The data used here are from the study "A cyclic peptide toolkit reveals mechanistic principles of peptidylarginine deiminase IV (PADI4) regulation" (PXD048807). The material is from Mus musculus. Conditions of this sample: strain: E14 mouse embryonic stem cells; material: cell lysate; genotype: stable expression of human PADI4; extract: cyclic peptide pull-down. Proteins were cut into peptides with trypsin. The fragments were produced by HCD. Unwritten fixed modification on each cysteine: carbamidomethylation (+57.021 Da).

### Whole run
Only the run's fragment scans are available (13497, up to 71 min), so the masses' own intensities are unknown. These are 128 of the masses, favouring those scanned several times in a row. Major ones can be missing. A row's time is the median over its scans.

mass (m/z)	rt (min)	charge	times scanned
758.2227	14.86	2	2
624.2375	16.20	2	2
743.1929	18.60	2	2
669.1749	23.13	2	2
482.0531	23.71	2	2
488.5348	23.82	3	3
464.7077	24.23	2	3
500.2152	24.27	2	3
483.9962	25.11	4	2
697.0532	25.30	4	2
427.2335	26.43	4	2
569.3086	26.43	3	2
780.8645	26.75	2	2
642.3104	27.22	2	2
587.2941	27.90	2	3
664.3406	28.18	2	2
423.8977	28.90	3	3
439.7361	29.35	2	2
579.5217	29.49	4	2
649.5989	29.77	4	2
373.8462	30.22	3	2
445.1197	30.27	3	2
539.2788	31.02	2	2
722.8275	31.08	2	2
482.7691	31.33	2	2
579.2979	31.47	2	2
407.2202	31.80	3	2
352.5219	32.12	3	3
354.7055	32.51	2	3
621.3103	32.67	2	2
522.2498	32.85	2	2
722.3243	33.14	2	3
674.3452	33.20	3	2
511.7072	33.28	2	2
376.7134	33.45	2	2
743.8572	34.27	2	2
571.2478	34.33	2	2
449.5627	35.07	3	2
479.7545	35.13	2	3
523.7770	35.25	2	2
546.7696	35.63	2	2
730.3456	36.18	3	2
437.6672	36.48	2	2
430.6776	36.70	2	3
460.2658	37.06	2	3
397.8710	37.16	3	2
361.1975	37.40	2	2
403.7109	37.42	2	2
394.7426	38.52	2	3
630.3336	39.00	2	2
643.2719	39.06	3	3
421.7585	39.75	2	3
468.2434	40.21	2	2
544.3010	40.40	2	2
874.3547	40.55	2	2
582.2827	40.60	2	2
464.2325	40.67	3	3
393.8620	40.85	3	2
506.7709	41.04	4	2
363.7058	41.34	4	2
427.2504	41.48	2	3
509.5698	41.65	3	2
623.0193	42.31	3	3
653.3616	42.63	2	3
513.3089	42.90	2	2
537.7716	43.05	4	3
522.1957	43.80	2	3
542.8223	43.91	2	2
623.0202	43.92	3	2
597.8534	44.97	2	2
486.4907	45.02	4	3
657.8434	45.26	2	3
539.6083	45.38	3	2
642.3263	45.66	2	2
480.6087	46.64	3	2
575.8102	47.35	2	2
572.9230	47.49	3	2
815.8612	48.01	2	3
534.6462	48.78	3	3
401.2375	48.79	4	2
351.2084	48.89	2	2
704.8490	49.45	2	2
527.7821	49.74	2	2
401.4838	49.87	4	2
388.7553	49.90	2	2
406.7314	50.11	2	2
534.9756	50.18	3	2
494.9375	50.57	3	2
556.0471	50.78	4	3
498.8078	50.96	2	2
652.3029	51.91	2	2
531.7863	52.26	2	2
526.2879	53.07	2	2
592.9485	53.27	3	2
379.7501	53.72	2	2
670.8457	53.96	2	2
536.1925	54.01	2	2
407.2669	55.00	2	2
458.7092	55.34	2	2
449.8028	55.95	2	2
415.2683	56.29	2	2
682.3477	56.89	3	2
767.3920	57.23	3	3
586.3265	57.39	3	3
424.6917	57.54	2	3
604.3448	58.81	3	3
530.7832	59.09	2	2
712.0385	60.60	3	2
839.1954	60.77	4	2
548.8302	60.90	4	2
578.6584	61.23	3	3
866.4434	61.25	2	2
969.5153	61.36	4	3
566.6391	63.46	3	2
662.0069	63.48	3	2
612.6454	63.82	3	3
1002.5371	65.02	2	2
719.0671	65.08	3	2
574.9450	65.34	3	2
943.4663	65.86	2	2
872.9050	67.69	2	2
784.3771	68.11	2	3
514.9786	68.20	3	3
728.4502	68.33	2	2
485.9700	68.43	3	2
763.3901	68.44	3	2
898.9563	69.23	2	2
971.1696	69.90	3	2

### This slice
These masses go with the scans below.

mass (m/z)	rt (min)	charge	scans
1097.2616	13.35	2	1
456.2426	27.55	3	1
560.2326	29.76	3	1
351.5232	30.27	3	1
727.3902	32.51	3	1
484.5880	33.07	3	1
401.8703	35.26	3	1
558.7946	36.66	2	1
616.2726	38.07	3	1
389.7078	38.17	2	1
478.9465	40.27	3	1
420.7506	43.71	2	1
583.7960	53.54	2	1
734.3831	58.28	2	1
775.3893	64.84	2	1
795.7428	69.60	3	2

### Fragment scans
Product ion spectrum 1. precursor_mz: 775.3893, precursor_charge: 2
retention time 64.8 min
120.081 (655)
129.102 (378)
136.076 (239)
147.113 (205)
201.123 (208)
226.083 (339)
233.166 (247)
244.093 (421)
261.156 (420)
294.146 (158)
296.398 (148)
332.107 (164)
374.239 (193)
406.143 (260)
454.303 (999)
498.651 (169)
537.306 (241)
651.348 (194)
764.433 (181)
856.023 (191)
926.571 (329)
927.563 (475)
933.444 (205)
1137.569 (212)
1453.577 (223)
Proposed sequence: ENLENWLNYLNK
Probability: 99%
Other contenders: n/a
Marked peaks: 129.102 is y1-H2O; 136.076 is immonium Y; 147.113 is y1; 226.083 is b2-H2O; 244.093 is b2; 261.156 is y2; 374.239 is y3; 537.306 is y4; 651.348 is y5; 764.433 is y6

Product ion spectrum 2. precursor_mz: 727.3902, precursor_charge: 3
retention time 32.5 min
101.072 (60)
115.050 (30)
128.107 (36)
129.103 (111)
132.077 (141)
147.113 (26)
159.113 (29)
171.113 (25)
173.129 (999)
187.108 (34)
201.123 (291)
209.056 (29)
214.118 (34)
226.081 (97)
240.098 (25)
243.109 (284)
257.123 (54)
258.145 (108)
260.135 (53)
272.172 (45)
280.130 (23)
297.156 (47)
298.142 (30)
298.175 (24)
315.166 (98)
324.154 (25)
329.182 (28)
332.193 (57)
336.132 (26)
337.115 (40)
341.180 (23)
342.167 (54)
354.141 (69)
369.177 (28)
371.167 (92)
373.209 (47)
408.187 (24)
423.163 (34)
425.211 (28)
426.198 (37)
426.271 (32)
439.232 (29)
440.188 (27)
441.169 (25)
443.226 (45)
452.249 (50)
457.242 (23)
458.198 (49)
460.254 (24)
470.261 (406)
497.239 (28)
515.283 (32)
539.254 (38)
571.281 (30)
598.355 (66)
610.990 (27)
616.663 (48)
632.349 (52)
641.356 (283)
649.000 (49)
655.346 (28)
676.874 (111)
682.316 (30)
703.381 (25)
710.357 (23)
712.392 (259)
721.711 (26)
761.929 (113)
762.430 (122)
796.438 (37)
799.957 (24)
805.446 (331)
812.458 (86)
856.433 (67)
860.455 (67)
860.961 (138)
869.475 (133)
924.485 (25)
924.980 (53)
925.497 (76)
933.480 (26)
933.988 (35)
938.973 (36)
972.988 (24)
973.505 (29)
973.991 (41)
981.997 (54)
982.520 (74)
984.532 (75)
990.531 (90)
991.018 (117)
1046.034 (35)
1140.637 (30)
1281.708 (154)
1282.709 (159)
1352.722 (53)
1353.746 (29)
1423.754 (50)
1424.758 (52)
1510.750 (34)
Proposed sequence: TVNQQSVAAPTVKEEKPPEK
Probability: 99%
Other contenders: n/a
Marked peaks: 101.072 is immonium Q; 129.103 is y1-H2O; 147.113 is y1; 171.113 is internal VA; 173.129 is a2; 187.108 is y3++; 201.123 is b2; 214.118 is internal VN; 243.109 is internal NQ; 257.123 is internal QQ; 258.145 is y2-H2O; 297.156 is b3-H2O; 298.142 is b3-NH3; 298.175 is internal PTV; 315.166 is b3; 324.154 is internal PPE; 329.182 is internal SVAA; 341.180 is internal AAPT; 371.167 is internal NQQ; 373.209 is y3; 425.211 is b4-H2O; 426.198 is b4-NH3; 426.271 is internal PTVK; 443.226 is b4; 452.249 is y4-H2O; 458.198 is internal NQQS; 470.261 is y4; 515.283 is internal KEEK; 571.281 is b5; 598.355 is y5; 632.349 is y11-H2O++; 641.356 is y11++; 676.874 is y12++; 703.381 is y13-H2O++; 712.392 is y13++; 721.711 is prec-NH3+++; 761.929 is y14++; 762.430 is y14++ isotope; 796.438 is y15-H2O++; 805.446 is y15++; 856.433 is y7; 860.455 is y16-H2O++; 860.961 is y16-NH3++; 869.475 is y16++; 924.485 is y17-H2O++; 924.980 is y17-NH3++; 981.997 is y18-NH3++; 984.532 is y8; 990.531 is y18++; 1281.708 is y11; 1282.709 is y11 isotope

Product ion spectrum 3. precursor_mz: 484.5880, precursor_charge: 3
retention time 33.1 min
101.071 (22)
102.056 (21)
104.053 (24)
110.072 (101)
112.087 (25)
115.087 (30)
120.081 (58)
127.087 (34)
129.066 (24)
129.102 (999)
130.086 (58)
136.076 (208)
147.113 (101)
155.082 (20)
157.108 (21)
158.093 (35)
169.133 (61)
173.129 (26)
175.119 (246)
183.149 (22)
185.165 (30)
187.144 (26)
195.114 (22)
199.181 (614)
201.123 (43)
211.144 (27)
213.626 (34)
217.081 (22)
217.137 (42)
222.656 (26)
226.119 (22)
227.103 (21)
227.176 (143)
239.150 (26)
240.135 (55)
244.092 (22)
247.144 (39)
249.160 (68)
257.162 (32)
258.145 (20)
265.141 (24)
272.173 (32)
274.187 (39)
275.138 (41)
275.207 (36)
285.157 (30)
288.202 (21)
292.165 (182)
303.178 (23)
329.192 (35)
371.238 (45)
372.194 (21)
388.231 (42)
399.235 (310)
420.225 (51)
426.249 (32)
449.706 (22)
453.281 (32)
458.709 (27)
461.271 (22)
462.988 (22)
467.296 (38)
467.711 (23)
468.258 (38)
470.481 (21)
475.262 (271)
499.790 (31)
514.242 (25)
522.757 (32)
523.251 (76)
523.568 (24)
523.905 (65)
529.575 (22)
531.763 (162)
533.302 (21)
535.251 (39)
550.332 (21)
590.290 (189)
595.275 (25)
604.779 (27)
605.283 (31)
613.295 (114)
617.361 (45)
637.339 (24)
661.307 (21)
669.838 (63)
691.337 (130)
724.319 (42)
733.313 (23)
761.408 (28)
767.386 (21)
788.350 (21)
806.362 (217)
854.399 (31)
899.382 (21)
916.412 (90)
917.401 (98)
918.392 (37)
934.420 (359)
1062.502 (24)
Proposed sequence: LLYKQDTDSNVR
Probability: 99%
Other contenders: n/a
Marked peaks: 101.071 is immonium Q; 112.087 is immonium R-NH3; 136.076 is immonium Y; 157.108 is y1-H2O; 158.093 is y1-NH3; 175.119 is y1; 199.181 is a2; 217.081 is internal DT; 227.176 is b2; 244.092 is internal QD; 257.162 is y2-NH3; 274.187 is y2; 292.165 is internal YK; 388.231 is y3; 420.225 is internal YKQ; 458.709 is y8-H2O++; 467.711 is y8++; 475.262 is y4; 522.757 is y9-H2O++; 523.251 is y9-NH3++; 531.763 is y9++; 535.251 is internal YKQD; 590.290 is y5; 604.779 is y10-NH3++; 605.283 is y10-NH3++ isotope; 613.295 is y10++; 669.838 is y11++; 691.337 is y6; 788.350 is y7-H2O; 806.362 is y7; 916.412 is y8-H2O; 917.401 is y8-NH3; 934.420 is y8

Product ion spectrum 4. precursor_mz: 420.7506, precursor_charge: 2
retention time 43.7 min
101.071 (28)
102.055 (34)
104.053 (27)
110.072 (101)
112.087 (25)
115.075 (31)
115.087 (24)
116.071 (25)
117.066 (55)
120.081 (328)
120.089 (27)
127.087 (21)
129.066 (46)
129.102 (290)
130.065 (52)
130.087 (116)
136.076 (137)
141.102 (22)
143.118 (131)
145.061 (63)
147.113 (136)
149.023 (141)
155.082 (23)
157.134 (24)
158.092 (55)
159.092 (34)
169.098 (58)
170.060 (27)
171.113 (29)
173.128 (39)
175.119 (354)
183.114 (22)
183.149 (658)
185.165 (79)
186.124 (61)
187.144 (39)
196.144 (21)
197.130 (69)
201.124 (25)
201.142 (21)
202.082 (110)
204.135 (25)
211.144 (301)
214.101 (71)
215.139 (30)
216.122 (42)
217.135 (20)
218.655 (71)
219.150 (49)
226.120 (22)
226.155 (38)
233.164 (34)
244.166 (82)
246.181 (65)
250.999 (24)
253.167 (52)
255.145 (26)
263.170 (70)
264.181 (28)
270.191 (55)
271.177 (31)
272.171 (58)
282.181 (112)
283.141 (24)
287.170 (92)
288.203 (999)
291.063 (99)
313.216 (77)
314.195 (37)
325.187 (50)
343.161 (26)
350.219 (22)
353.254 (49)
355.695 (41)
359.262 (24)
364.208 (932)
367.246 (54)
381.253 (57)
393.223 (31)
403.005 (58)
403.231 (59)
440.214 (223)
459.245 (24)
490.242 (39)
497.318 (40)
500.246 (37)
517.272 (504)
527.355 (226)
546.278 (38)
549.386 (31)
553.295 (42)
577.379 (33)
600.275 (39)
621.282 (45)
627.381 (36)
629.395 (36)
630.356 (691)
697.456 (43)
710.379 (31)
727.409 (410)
Proposed sequence: LPLNDLR
Probability: 99%
Other contenders: n/a
Marked peaks: 112.087 is immonium R-NH3; 158.092 is y1-NH3; 175.119 is y1; 183.149 is a2; 211.144 is b2; 270.191 is y2-H2O; 271.177 is y2-NH3; 288.203 is y2; 325.187 is internal PLN; 343.161 is internal LND; 355.695 is y6-NH3++; 364.208 is y6++; 403.231 is y3; 440.214 is internal PLND; 500.246 is y4-NH3; 517.272 is y4; 553.295 is b5; 630.356 is y5; 710.379 is y6-NH3; 727.409 is y6

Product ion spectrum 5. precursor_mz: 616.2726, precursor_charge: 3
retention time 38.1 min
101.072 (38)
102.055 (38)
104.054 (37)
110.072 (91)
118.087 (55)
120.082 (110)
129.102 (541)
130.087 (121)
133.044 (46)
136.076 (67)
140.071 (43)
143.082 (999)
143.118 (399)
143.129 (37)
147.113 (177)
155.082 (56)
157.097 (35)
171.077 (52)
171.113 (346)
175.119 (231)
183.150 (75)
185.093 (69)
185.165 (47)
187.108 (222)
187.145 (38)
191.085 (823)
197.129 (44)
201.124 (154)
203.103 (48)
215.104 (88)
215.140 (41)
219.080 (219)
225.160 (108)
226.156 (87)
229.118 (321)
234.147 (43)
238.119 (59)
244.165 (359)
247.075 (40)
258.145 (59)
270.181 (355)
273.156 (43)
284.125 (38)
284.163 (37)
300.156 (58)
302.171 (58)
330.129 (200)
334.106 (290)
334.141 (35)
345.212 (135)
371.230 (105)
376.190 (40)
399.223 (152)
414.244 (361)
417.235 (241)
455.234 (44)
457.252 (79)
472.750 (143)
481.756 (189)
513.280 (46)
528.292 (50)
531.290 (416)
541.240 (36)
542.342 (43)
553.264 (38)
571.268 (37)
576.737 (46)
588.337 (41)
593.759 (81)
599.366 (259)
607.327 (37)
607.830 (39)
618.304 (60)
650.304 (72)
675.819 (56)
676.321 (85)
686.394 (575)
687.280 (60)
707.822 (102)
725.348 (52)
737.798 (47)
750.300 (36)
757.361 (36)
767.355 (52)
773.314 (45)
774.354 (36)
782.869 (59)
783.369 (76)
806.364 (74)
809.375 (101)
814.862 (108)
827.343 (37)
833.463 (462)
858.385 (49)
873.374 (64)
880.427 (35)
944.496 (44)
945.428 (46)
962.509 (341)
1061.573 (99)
Proposed sequence: SMDVDLNQAHM[+15.9949]EDTPK
Probability: 99%
Other contenders: n/a
Marked peaks: 101.072 is immonium Q; 102.055 is immonium E; 104.054 is immonium M; 110.072 is immonium H; 129.102 is y1-H2O; 130.087 is y1-NH3; 147.113 is y1; 191.085 is a2; 219.080 is b2; 226.156 is y2-H2O; 244.165 is y2; 330.129 is internal DVD; 334.106 is b3; 345.212 is y3; 571.268 is y5-H2O; 593.759 is y10++; 618.304 is y11-CH4SO++; 650.304 is y11++; 675.819 is y12-CH4SO++; 676.321 is y12-CH4SO++ isotope; 707.822 is y12++; 725.348 is y13-CH4SO++; 757.361 is y13++; 782.869 is y14-CH4SO++; 783.369 is y14-CH4SO++ isotope; 809.375 is y7-CH4SO; 814.862 is y14++; 873.374 is y7
Probable co-eluting peptide: GIVEFSGKPAAR (2+), giving 171.113 is b2; 175.119 is y1; 270.181 is b3; 399.223 is b4; 414.244 is y4; 542.342 is y5; 599.366 is y6; 686.394 is y7; 833.463 is y8; 962.509 is y9; 1061.573 is y10

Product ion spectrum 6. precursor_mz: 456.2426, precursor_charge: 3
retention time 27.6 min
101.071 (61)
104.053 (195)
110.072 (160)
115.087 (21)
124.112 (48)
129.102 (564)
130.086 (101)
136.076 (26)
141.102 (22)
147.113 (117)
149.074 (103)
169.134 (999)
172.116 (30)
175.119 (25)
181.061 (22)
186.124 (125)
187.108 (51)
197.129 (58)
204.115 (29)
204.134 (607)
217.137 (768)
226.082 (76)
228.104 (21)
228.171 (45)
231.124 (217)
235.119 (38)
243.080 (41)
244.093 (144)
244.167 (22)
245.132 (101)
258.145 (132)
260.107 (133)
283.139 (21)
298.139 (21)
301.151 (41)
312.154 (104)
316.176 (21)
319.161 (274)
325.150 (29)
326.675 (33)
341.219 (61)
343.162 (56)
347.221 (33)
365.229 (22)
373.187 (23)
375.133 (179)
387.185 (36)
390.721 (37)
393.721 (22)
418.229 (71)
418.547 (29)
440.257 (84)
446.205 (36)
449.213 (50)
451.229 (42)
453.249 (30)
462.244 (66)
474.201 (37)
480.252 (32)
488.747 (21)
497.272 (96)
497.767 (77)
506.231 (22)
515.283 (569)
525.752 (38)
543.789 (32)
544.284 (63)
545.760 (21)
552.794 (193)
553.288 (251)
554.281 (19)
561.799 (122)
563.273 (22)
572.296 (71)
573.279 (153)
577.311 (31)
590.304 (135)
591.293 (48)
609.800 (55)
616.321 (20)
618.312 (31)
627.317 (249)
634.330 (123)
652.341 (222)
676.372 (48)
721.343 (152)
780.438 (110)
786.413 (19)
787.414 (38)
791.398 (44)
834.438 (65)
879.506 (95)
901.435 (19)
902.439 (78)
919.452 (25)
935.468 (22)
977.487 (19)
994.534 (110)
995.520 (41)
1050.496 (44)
Proposed sequence: IMQDVKHPVDGK
Probability: 99%
Other contenders: n/a
Marked peaks: 101.071 is immonium Q; 104.053 is immonium M; 110.072 is immonium H; 129.102 is y1-H2O; 130.086 is y1-NH3; 147.113 is y1; 169.134 is internal PV-CO; 186.124 is y2-H2O; 187.108 is y2-NH3; 197.129 is internal PV; 204.134 is y2; 217.137 is a2; 228.171 is internal VK; 235.119 is internal HP; 244.093 is internal QD; 245.132 is b2; 258.145 is y5++; 260.107 is internal MQ; 301.151 is y3-H2O; 312.154 is internal PVD; 319.161 is y3; 326.675 is y6++; 343.162 is internal QDV; 365.229 is internal VKH; 373.187 is b3; 375.133 is internal MQD; 390.721 is y7++; 418.229 is y4; 418.547 is y11+++; 440.257 is y8++; 449.213 is internal HPVD; 474.201 is internal MQDV; 497.272 is y5-H2O; 497.767 is y9++; 515.283 is y5; 552.794 is y10-H2O++; 553.288 is y10-NH3++; 561.799 is y10++; 618.312 is y11-H2O++; 627.317 is y11++; 634.330 is y6-H2O; 652.341 is y6; 780.438 is y7; 834.438 is b7-H2O; 879.506 is y8; 994.534 is y9

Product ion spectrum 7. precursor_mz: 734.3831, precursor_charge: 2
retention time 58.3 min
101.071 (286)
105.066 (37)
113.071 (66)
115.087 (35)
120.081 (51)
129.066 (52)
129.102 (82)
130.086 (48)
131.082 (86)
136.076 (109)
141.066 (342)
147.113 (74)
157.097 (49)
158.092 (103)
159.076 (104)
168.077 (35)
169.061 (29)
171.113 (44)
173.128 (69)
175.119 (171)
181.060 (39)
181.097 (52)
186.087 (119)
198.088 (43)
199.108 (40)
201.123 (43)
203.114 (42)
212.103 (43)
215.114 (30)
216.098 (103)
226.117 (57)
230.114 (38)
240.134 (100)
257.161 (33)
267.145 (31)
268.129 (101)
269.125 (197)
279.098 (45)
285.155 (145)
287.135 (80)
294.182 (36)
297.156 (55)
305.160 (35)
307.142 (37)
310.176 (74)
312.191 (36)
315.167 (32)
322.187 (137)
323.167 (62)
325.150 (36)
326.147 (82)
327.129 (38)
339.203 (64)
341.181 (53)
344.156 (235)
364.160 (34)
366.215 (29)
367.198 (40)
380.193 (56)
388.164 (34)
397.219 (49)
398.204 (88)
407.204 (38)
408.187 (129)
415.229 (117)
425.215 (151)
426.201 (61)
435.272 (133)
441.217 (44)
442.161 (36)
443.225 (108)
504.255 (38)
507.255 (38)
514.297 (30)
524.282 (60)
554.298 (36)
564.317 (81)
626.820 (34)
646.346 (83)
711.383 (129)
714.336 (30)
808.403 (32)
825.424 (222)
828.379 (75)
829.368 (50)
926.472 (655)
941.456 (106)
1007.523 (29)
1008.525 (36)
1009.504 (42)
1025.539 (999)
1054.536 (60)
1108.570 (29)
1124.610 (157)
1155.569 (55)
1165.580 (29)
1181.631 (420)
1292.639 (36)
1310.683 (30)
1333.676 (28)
Proposed sequence: GTQGVVTNFEIFR
Probability: 99%
Other contenders: n/a
Marked peaks: 101.071 is immonium Q; 120.081 is immonium F; 129.102 is internal GV-CO; 131.082 is a2; 141.066 is b2-H2O; 157.097 is internal GV; 158.092 is y1-NH3; 159.076 is b2; 173.128 is internal VT-CO; 175.119 is y1; 186.087 is internal QG; 198.088 is internal TN-H2O; 201.123 is internal VT; 212.103 is internal TQ-H2O; 216.098 is internal TN; 230.114 is internal TQ; 269.125 is b3-H2O; 285.155 is internal QGV; 287.135 is b3; 297.156 is internal VTN-H2O; 305.160 is y2-NH3; 315.167 is internal VTN; 322.187 is y2; 326.147 is b4-H2O; 327.129 is b4-NH3; 344.156 is b4; 415.229 is a5; 425.215 is b5-H2O; 426.201 is b5-NH3; 435.272 is y3; 443.225 is b5; 524.282 is b6-H2O; 554.298 is y9-NH3++; 564.317 is y4; 646.346 is y11-H2O++; 711.383 is y5; 808.403 is y6-NH3; 825.424 is y6; 926.472 is y7; 1007.523 is y8-H2O; 1008.525 is y8-H2O isotope; 1025.539 is y8; 1124.610 is y9; 1181.631 is y10

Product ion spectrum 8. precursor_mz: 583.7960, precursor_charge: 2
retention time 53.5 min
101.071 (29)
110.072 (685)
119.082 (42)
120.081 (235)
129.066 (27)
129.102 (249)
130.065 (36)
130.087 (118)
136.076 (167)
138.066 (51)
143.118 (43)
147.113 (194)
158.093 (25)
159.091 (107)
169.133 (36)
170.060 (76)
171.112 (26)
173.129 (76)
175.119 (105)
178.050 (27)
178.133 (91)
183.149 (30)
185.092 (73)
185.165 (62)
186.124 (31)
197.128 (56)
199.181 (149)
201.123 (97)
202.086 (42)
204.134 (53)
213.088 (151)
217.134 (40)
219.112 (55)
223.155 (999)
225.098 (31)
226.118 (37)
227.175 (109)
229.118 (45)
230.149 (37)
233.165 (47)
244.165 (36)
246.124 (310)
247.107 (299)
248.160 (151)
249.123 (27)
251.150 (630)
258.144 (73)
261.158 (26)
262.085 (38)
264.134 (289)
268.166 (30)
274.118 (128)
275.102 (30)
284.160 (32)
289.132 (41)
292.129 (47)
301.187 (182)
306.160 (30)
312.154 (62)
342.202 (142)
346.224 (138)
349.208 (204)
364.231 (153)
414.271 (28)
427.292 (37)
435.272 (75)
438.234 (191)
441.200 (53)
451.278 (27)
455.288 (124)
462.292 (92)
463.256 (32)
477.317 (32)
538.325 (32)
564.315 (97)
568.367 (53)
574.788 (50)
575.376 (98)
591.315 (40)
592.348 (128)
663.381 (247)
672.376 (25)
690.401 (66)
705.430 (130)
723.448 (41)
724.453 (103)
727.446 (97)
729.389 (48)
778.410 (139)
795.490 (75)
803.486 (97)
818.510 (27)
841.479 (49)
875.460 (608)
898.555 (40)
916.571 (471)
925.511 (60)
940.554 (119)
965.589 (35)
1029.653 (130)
Proposed sequence: QYPDVEIFR
Probability: 99%
Other contenders: n/a
Marked peaks: 101.071 is a1; 120.081 is immonium F; 136.076 is immonium Y; 158.093 is y1-NH3; 175.119 is y1; 264.134 is a2; 274.118 is b2-H2O; 275.102 is b2-NH3; 292.129 is b2; 312.154 is internal PDV; 342.202 is internal VEI; 435.272 is y3; 438.234 is y7++; 441.200 is internal PDVE; 564.315 is y4; 574.788 is prec-H2O++; 663.381 is y5; 778.410 is y6; 875.460 is y7
Probable co-eluting peptide: HIIIDILTTK (2+), giving 147.113 is y1; 248.160 is y2; 251.150 is b2; 349.208 is y3; 364.231 is b3; 462.292 is y4; 477.317 is b4; 575.376 is y5; 592.348 is b5; 690.401 is y6; 705.430 is b6; 803.486 is y7; 818.510 is b7; 916.571 is y8; 1029.653 is y9

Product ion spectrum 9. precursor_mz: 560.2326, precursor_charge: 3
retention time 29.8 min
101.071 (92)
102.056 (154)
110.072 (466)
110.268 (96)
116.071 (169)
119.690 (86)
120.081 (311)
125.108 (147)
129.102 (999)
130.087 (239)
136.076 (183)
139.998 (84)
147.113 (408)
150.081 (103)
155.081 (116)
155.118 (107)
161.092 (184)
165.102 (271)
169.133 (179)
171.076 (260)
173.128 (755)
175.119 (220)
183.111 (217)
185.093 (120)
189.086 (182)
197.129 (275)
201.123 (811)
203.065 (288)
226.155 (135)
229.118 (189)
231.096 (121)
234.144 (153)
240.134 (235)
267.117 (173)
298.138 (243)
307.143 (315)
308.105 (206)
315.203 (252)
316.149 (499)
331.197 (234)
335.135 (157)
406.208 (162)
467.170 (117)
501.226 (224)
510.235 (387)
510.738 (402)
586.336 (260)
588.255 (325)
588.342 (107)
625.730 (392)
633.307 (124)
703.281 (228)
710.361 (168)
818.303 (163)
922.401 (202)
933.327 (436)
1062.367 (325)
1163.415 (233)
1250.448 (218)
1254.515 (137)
Proposed sequence: LSDLSTEDDDSGHCK
Probability: 99%
Other contenders: n/a
Marked peaks: 102.056 is immonium E; 110.072 is immonium H; 129.102 is y1-H2O; 130.087 is y1-NH3; 147.113 is y1; 161.092 is internal ST-CO; 171.076 is internal ST-H2O; 173.128 is a2; 183.111 is b2-H2O; 189.086 is internal ST; 201.123 is b2; 203.065 is internal SD; 229.118 is internal DL; 231.096 is internal TE; 298.138 is b3-H2O; 307.143 is y2; 316.149 is b3; 467.170 is y8++; 501.226 is y4; 588.255 is y5; 625.730 is y11++; 703.281 is y6; 818.303 is y7; 933.327 is y8; 1062.367 is y9; 1163.415 is y10; 1250.448 is y11

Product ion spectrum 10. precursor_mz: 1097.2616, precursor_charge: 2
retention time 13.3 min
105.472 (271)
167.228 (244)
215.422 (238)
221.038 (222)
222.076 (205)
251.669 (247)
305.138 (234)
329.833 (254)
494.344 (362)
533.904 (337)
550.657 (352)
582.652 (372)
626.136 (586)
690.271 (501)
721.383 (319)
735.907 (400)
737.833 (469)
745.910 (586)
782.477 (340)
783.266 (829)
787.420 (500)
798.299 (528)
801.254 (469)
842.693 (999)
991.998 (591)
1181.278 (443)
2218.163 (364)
Proposed sequence: not identified

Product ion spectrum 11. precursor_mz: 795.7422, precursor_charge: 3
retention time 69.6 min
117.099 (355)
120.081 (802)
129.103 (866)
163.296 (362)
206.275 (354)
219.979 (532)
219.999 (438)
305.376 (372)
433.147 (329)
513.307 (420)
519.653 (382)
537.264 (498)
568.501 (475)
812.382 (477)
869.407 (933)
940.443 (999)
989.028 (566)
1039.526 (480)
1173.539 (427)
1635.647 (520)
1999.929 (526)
Proposed sequence: GVQYLNEIKDSVVAGFQW[+31.9898]ATK
Probability: 40%
Other contenders: n/a
Marked peaks: 120.081 is immonium F; 129.103 is a2; 537.264 is y4; 812.382 is y6; 869.407 is y7; 940.443 is y8; 1039.526 is y9

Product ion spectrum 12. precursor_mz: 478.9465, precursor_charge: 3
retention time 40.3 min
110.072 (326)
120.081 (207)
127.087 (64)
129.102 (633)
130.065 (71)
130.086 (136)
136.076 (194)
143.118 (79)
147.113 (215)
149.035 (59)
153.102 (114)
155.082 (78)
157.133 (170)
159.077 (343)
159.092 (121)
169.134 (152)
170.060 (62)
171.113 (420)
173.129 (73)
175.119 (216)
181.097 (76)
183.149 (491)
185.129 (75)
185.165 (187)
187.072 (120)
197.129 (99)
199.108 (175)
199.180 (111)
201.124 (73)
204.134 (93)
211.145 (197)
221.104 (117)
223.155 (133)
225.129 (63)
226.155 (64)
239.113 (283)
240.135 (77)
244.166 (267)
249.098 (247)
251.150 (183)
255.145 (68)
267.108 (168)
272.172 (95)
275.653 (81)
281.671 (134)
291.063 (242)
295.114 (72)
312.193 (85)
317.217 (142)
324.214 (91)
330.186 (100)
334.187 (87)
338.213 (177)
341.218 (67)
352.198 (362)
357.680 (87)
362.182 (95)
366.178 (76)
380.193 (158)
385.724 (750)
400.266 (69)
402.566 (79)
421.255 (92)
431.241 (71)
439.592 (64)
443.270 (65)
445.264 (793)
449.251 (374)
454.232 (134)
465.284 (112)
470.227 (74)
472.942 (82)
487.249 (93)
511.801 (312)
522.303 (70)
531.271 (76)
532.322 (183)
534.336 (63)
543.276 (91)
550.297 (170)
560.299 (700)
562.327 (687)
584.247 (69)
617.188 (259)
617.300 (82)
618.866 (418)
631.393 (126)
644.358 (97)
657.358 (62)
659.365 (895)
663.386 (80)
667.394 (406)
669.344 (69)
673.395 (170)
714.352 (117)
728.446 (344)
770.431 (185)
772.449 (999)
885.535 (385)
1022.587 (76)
Proposed sequence: TPITHILVCRPK
Probability: 99%
Other contenders: n/a
Marked peaks: 110.072 is immonium H; 129.102 is y1-H2O; 130.086 is y1-NH3; 147.113 is y1; 171.113 is a2; 181.097 is b2-H2O; 199.108 is b2; 226.155 is y2-H2O; 244.166 is y2; 275.653 is b5++; 312.193 is b3; 330.186 is y5++; 334.187 is internal ITH-H2O; 352.198 is internal ITH; 400.266 is y3; 443.270 is y7++; 445.264 is y11+++; 449.251 is internal PITH; 465.284 is internal ITHI; 472.942 is prec-H2O+++; 511.801 is y8++; 522.303 is a5; 543.276 is y4-NH3; 550.297 is b5; 560.299 is y4; 562.327 is y9++; 618.866 is y10++; 659.365 is y5; 663.386 is b6; 667.394 is y11++; 772.449 is y6; 885.535 is y7; 1022.587 is y8

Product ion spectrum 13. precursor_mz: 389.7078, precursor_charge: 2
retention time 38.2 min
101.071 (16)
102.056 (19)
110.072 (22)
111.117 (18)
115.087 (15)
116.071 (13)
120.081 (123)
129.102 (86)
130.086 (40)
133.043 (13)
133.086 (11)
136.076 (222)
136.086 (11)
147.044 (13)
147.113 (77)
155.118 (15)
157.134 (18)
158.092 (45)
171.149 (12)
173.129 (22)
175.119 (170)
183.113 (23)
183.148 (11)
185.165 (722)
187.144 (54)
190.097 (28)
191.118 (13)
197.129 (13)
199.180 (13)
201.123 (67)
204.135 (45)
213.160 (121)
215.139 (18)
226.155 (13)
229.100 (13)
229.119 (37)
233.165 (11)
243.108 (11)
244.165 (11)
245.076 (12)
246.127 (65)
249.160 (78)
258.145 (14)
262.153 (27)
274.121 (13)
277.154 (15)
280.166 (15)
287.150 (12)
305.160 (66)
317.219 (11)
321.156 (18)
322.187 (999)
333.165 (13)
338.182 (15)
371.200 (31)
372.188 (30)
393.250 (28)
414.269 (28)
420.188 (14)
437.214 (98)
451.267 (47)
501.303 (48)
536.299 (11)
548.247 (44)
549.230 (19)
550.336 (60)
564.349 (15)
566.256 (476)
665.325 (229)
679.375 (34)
Proposed sequence: not identified

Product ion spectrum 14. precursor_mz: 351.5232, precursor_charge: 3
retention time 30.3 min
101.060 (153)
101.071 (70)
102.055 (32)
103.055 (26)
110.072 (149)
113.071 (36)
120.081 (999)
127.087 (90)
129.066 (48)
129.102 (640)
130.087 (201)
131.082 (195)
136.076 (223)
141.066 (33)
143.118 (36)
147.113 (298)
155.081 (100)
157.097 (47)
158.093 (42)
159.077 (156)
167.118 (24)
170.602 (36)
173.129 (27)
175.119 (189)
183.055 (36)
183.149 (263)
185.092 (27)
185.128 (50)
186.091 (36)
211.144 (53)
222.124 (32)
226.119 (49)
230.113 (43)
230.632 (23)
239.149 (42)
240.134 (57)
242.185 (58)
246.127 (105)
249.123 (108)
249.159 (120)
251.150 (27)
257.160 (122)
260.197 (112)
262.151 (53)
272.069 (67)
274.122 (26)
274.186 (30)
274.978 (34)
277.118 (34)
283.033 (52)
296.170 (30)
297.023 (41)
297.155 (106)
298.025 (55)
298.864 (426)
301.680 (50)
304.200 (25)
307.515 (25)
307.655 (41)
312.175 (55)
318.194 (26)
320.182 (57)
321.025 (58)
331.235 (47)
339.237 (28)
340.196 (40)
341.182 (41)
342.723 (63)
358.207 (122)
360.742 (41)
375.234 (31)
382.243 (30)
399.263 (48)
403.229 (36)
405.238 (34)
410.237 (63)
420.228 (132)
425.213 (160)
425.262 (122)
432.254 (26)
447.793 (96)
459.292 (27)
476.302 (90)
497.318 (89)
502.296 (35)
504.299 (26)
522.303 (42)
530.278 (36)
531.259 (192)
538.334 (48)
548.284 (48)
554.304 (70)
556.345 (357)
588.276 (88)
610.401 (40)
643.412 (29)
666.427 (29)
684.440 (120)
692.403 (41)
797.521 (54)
Proposed sequence: KQTFQCLK
Probability: 99%
Other contenders: n/a
Marked peaks: 101.071 is immonium Q; 120.081 is b2-H2O++; 129.102 is y1-H2O; 130.087 is y1-NH3; 147.113 is y1; 170.602 is b3-H2O++; 239.149 is b2-H2O; 240.134 is b2-NH3; 242.185 is y2-H2O; 257.160 is b2; 260.197 is y2; 340.196 is b3-H2O; 341.182 is b3-NH3; 358.207 is b3; 420.228 is y3; 530.278 is y4-H2O; 531.259 is y4-NH3; 548.284 is y4
Probable co-eluting peptide: TGPIKPQAIK (3+), giving 159.077 is b2; 331.235 is y3; 459.292 is y4; 556.345 is y5; 684.440 is y6; 797.521 is y7

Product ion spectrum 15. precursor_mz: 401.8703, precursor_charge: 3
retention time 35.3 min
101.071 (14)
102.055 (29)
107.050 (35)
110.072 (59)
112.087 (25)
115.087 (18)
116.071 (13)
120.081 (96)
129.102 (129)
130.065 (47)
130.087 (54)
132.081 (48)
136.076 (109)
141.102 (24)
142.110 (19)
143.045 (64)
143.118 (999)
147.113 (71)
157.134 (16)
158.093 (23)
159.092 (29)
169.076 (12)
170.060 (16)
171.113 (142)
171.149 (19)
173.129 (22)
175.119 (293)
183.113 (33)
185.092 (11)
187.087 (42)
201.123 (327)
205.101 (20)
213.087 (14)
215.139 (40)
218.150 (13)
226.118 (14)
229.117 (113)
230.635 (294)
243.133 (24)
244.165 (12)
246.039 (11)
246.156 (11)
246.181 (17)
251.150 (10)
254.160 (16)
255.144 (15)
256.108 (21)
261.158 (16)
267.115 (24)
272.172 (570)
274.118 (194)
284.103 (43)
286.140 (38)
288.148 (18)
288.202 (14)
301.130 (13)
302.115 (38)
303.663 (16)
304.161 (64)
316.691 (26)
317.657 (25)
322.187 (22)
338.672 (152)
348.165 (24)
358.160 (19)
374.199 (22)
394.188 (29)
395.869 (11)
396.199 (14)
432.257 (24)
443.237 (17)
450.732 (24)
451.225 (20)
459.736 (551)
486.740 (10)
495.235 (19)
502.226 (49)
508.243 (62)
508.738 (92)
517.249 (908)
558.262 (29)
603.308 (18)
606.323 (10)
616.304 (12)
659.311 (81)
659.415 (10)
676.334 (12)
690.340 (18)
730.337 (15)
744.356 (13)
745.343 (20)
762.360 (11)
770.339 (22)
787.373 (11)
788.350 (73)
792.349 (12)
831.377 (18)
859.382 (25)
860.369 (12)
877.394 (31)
Proposed sequence: GLDLETDRER
Probability: 99%
Other contenders: n/a
Marked peaks: 102.055 is immonium E; 112.087 is immonium R-NH3; 143.118 is a2; 158.093 is y1-NH3; 171.113 is b2; 175.119 is y1; 201.123 is internal LD-CO; 215.139 is internal LE-CO; 229.117 is internal LD; 230.635 is y3++; 243.133 is internal LE; 286.140 is b3; 288.148 is y4++; 304.161 is y2; 338.672 is y5++; 358.160 is internal DLE; 394.188 is y6-H2O++; 395.869 is prec-H2O+++; 396.199 is prec-NH3+++; 443.237 is y3-NH3; 451.225 is y7-NH3++; 459.736 is y7++; 502.226 is internal ETDR; 508.243 is y8-H2O++; 508.738 is y8-NH3++; 517.249 is y8++; 558.262 is y4-NH3; 659.311 is y5-NH3; 676.334 is y5; 787.373 is y6-H2O; 788.350 is y6-NH3

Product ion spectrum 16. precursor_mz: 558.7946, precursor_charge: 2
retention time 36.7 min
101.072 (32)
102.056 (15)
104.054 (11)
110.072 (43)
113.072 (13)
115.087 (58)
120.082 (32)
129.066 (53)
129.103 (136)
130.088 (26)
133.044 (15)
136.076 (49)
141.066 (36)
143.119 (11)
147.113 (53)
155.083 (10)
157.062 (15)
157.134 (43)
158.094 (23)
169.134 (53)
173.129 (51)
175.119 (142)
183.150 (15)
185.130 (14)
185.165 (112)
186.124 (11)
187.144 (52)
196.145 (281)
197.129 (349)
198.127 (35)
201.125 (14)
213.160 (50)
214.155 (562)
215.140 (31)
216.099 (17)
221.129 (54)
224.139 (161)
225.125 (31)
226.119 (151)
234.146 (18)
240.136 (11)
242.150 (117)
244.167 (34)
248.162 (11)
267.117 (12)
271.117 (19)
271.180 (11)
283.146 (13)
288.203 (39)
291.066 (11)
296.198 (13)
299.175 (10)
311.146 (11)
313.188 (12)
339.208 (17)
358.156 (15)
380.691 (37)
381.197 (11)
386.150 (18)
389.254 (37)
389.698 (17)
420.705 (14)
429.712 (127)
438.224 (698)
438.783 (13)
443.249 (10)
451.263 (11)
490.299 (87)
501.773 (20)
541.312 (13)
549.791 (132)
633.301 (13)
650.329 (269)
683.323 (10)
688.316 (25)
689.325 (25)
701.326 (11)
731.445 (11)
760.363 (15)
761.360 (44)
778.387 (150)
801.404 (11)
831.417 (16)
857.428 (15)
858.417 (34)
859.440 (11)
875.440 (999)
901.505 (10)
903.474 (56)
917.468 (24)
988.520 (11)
Proposed sequence: QLPQCTTLR
Probability: 99%
Other contenders: n/a
Marked peaks: 101.072 is a1; 133.044 is immonium C(cam); 158.094 is y1-NH3; 175.119 is y1; 187.144 is internal TL-CO; 197.129 is internal TL-H2O; 214.155 is a2; 215.140 is internal TL; 224.139 is b2-H2O; 225.125 is b2-NH3; 226.119 is internal PQ; 242.150 is b2; 288.203 is y2; 380.691 is y6-H2O++; 386.150 is internal PQC; 389.254 is y3; 389.698 is y6++; 429.712 is y7-NH3++; 438.224 is y7++; 490.299 is y4; 549.791 is prec-H2O++; 633.301 is y5-NH3; 650.329 is y5; 701.326 is internal PQCTTL; 761.360 is y6-NH3; 778.387 is y6; 857.428 is y7-H2O; 858.417 is y7-NH3; 875.440 is y7; 988.520 is y8

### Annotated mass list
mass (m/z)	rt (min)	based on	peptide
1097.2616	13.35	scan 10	unknown
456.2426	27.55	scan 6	IMQDVKHPVDGK
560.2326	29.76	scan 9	LSDLSTEDDDSGHCK
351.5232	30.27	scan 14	KQTFQCLK
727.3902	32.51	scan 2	TVNQQSVAAPTVKEEKPPEK
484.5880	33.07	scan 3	LLYKQDTDSNVR
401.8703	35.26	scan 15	GLDLETDRER
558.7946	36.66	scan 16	QLPQCTTLR
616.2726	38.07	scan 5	SMDVDLNQAHM[+15.9949]EDTPK
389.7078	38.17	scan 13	unknown
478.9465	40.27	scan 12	TPITHILVCRPK
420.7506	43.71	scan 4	LPLNDLR
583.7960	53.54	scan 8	QYPDVEIFR
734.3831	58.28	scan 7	GTQGVVTNFEIFR
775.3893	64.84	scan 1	ENLENWLNYLNK
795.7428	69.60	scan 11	GVQYLNEIKDSVVAGFQW[+31.9898]ATK (only a guess)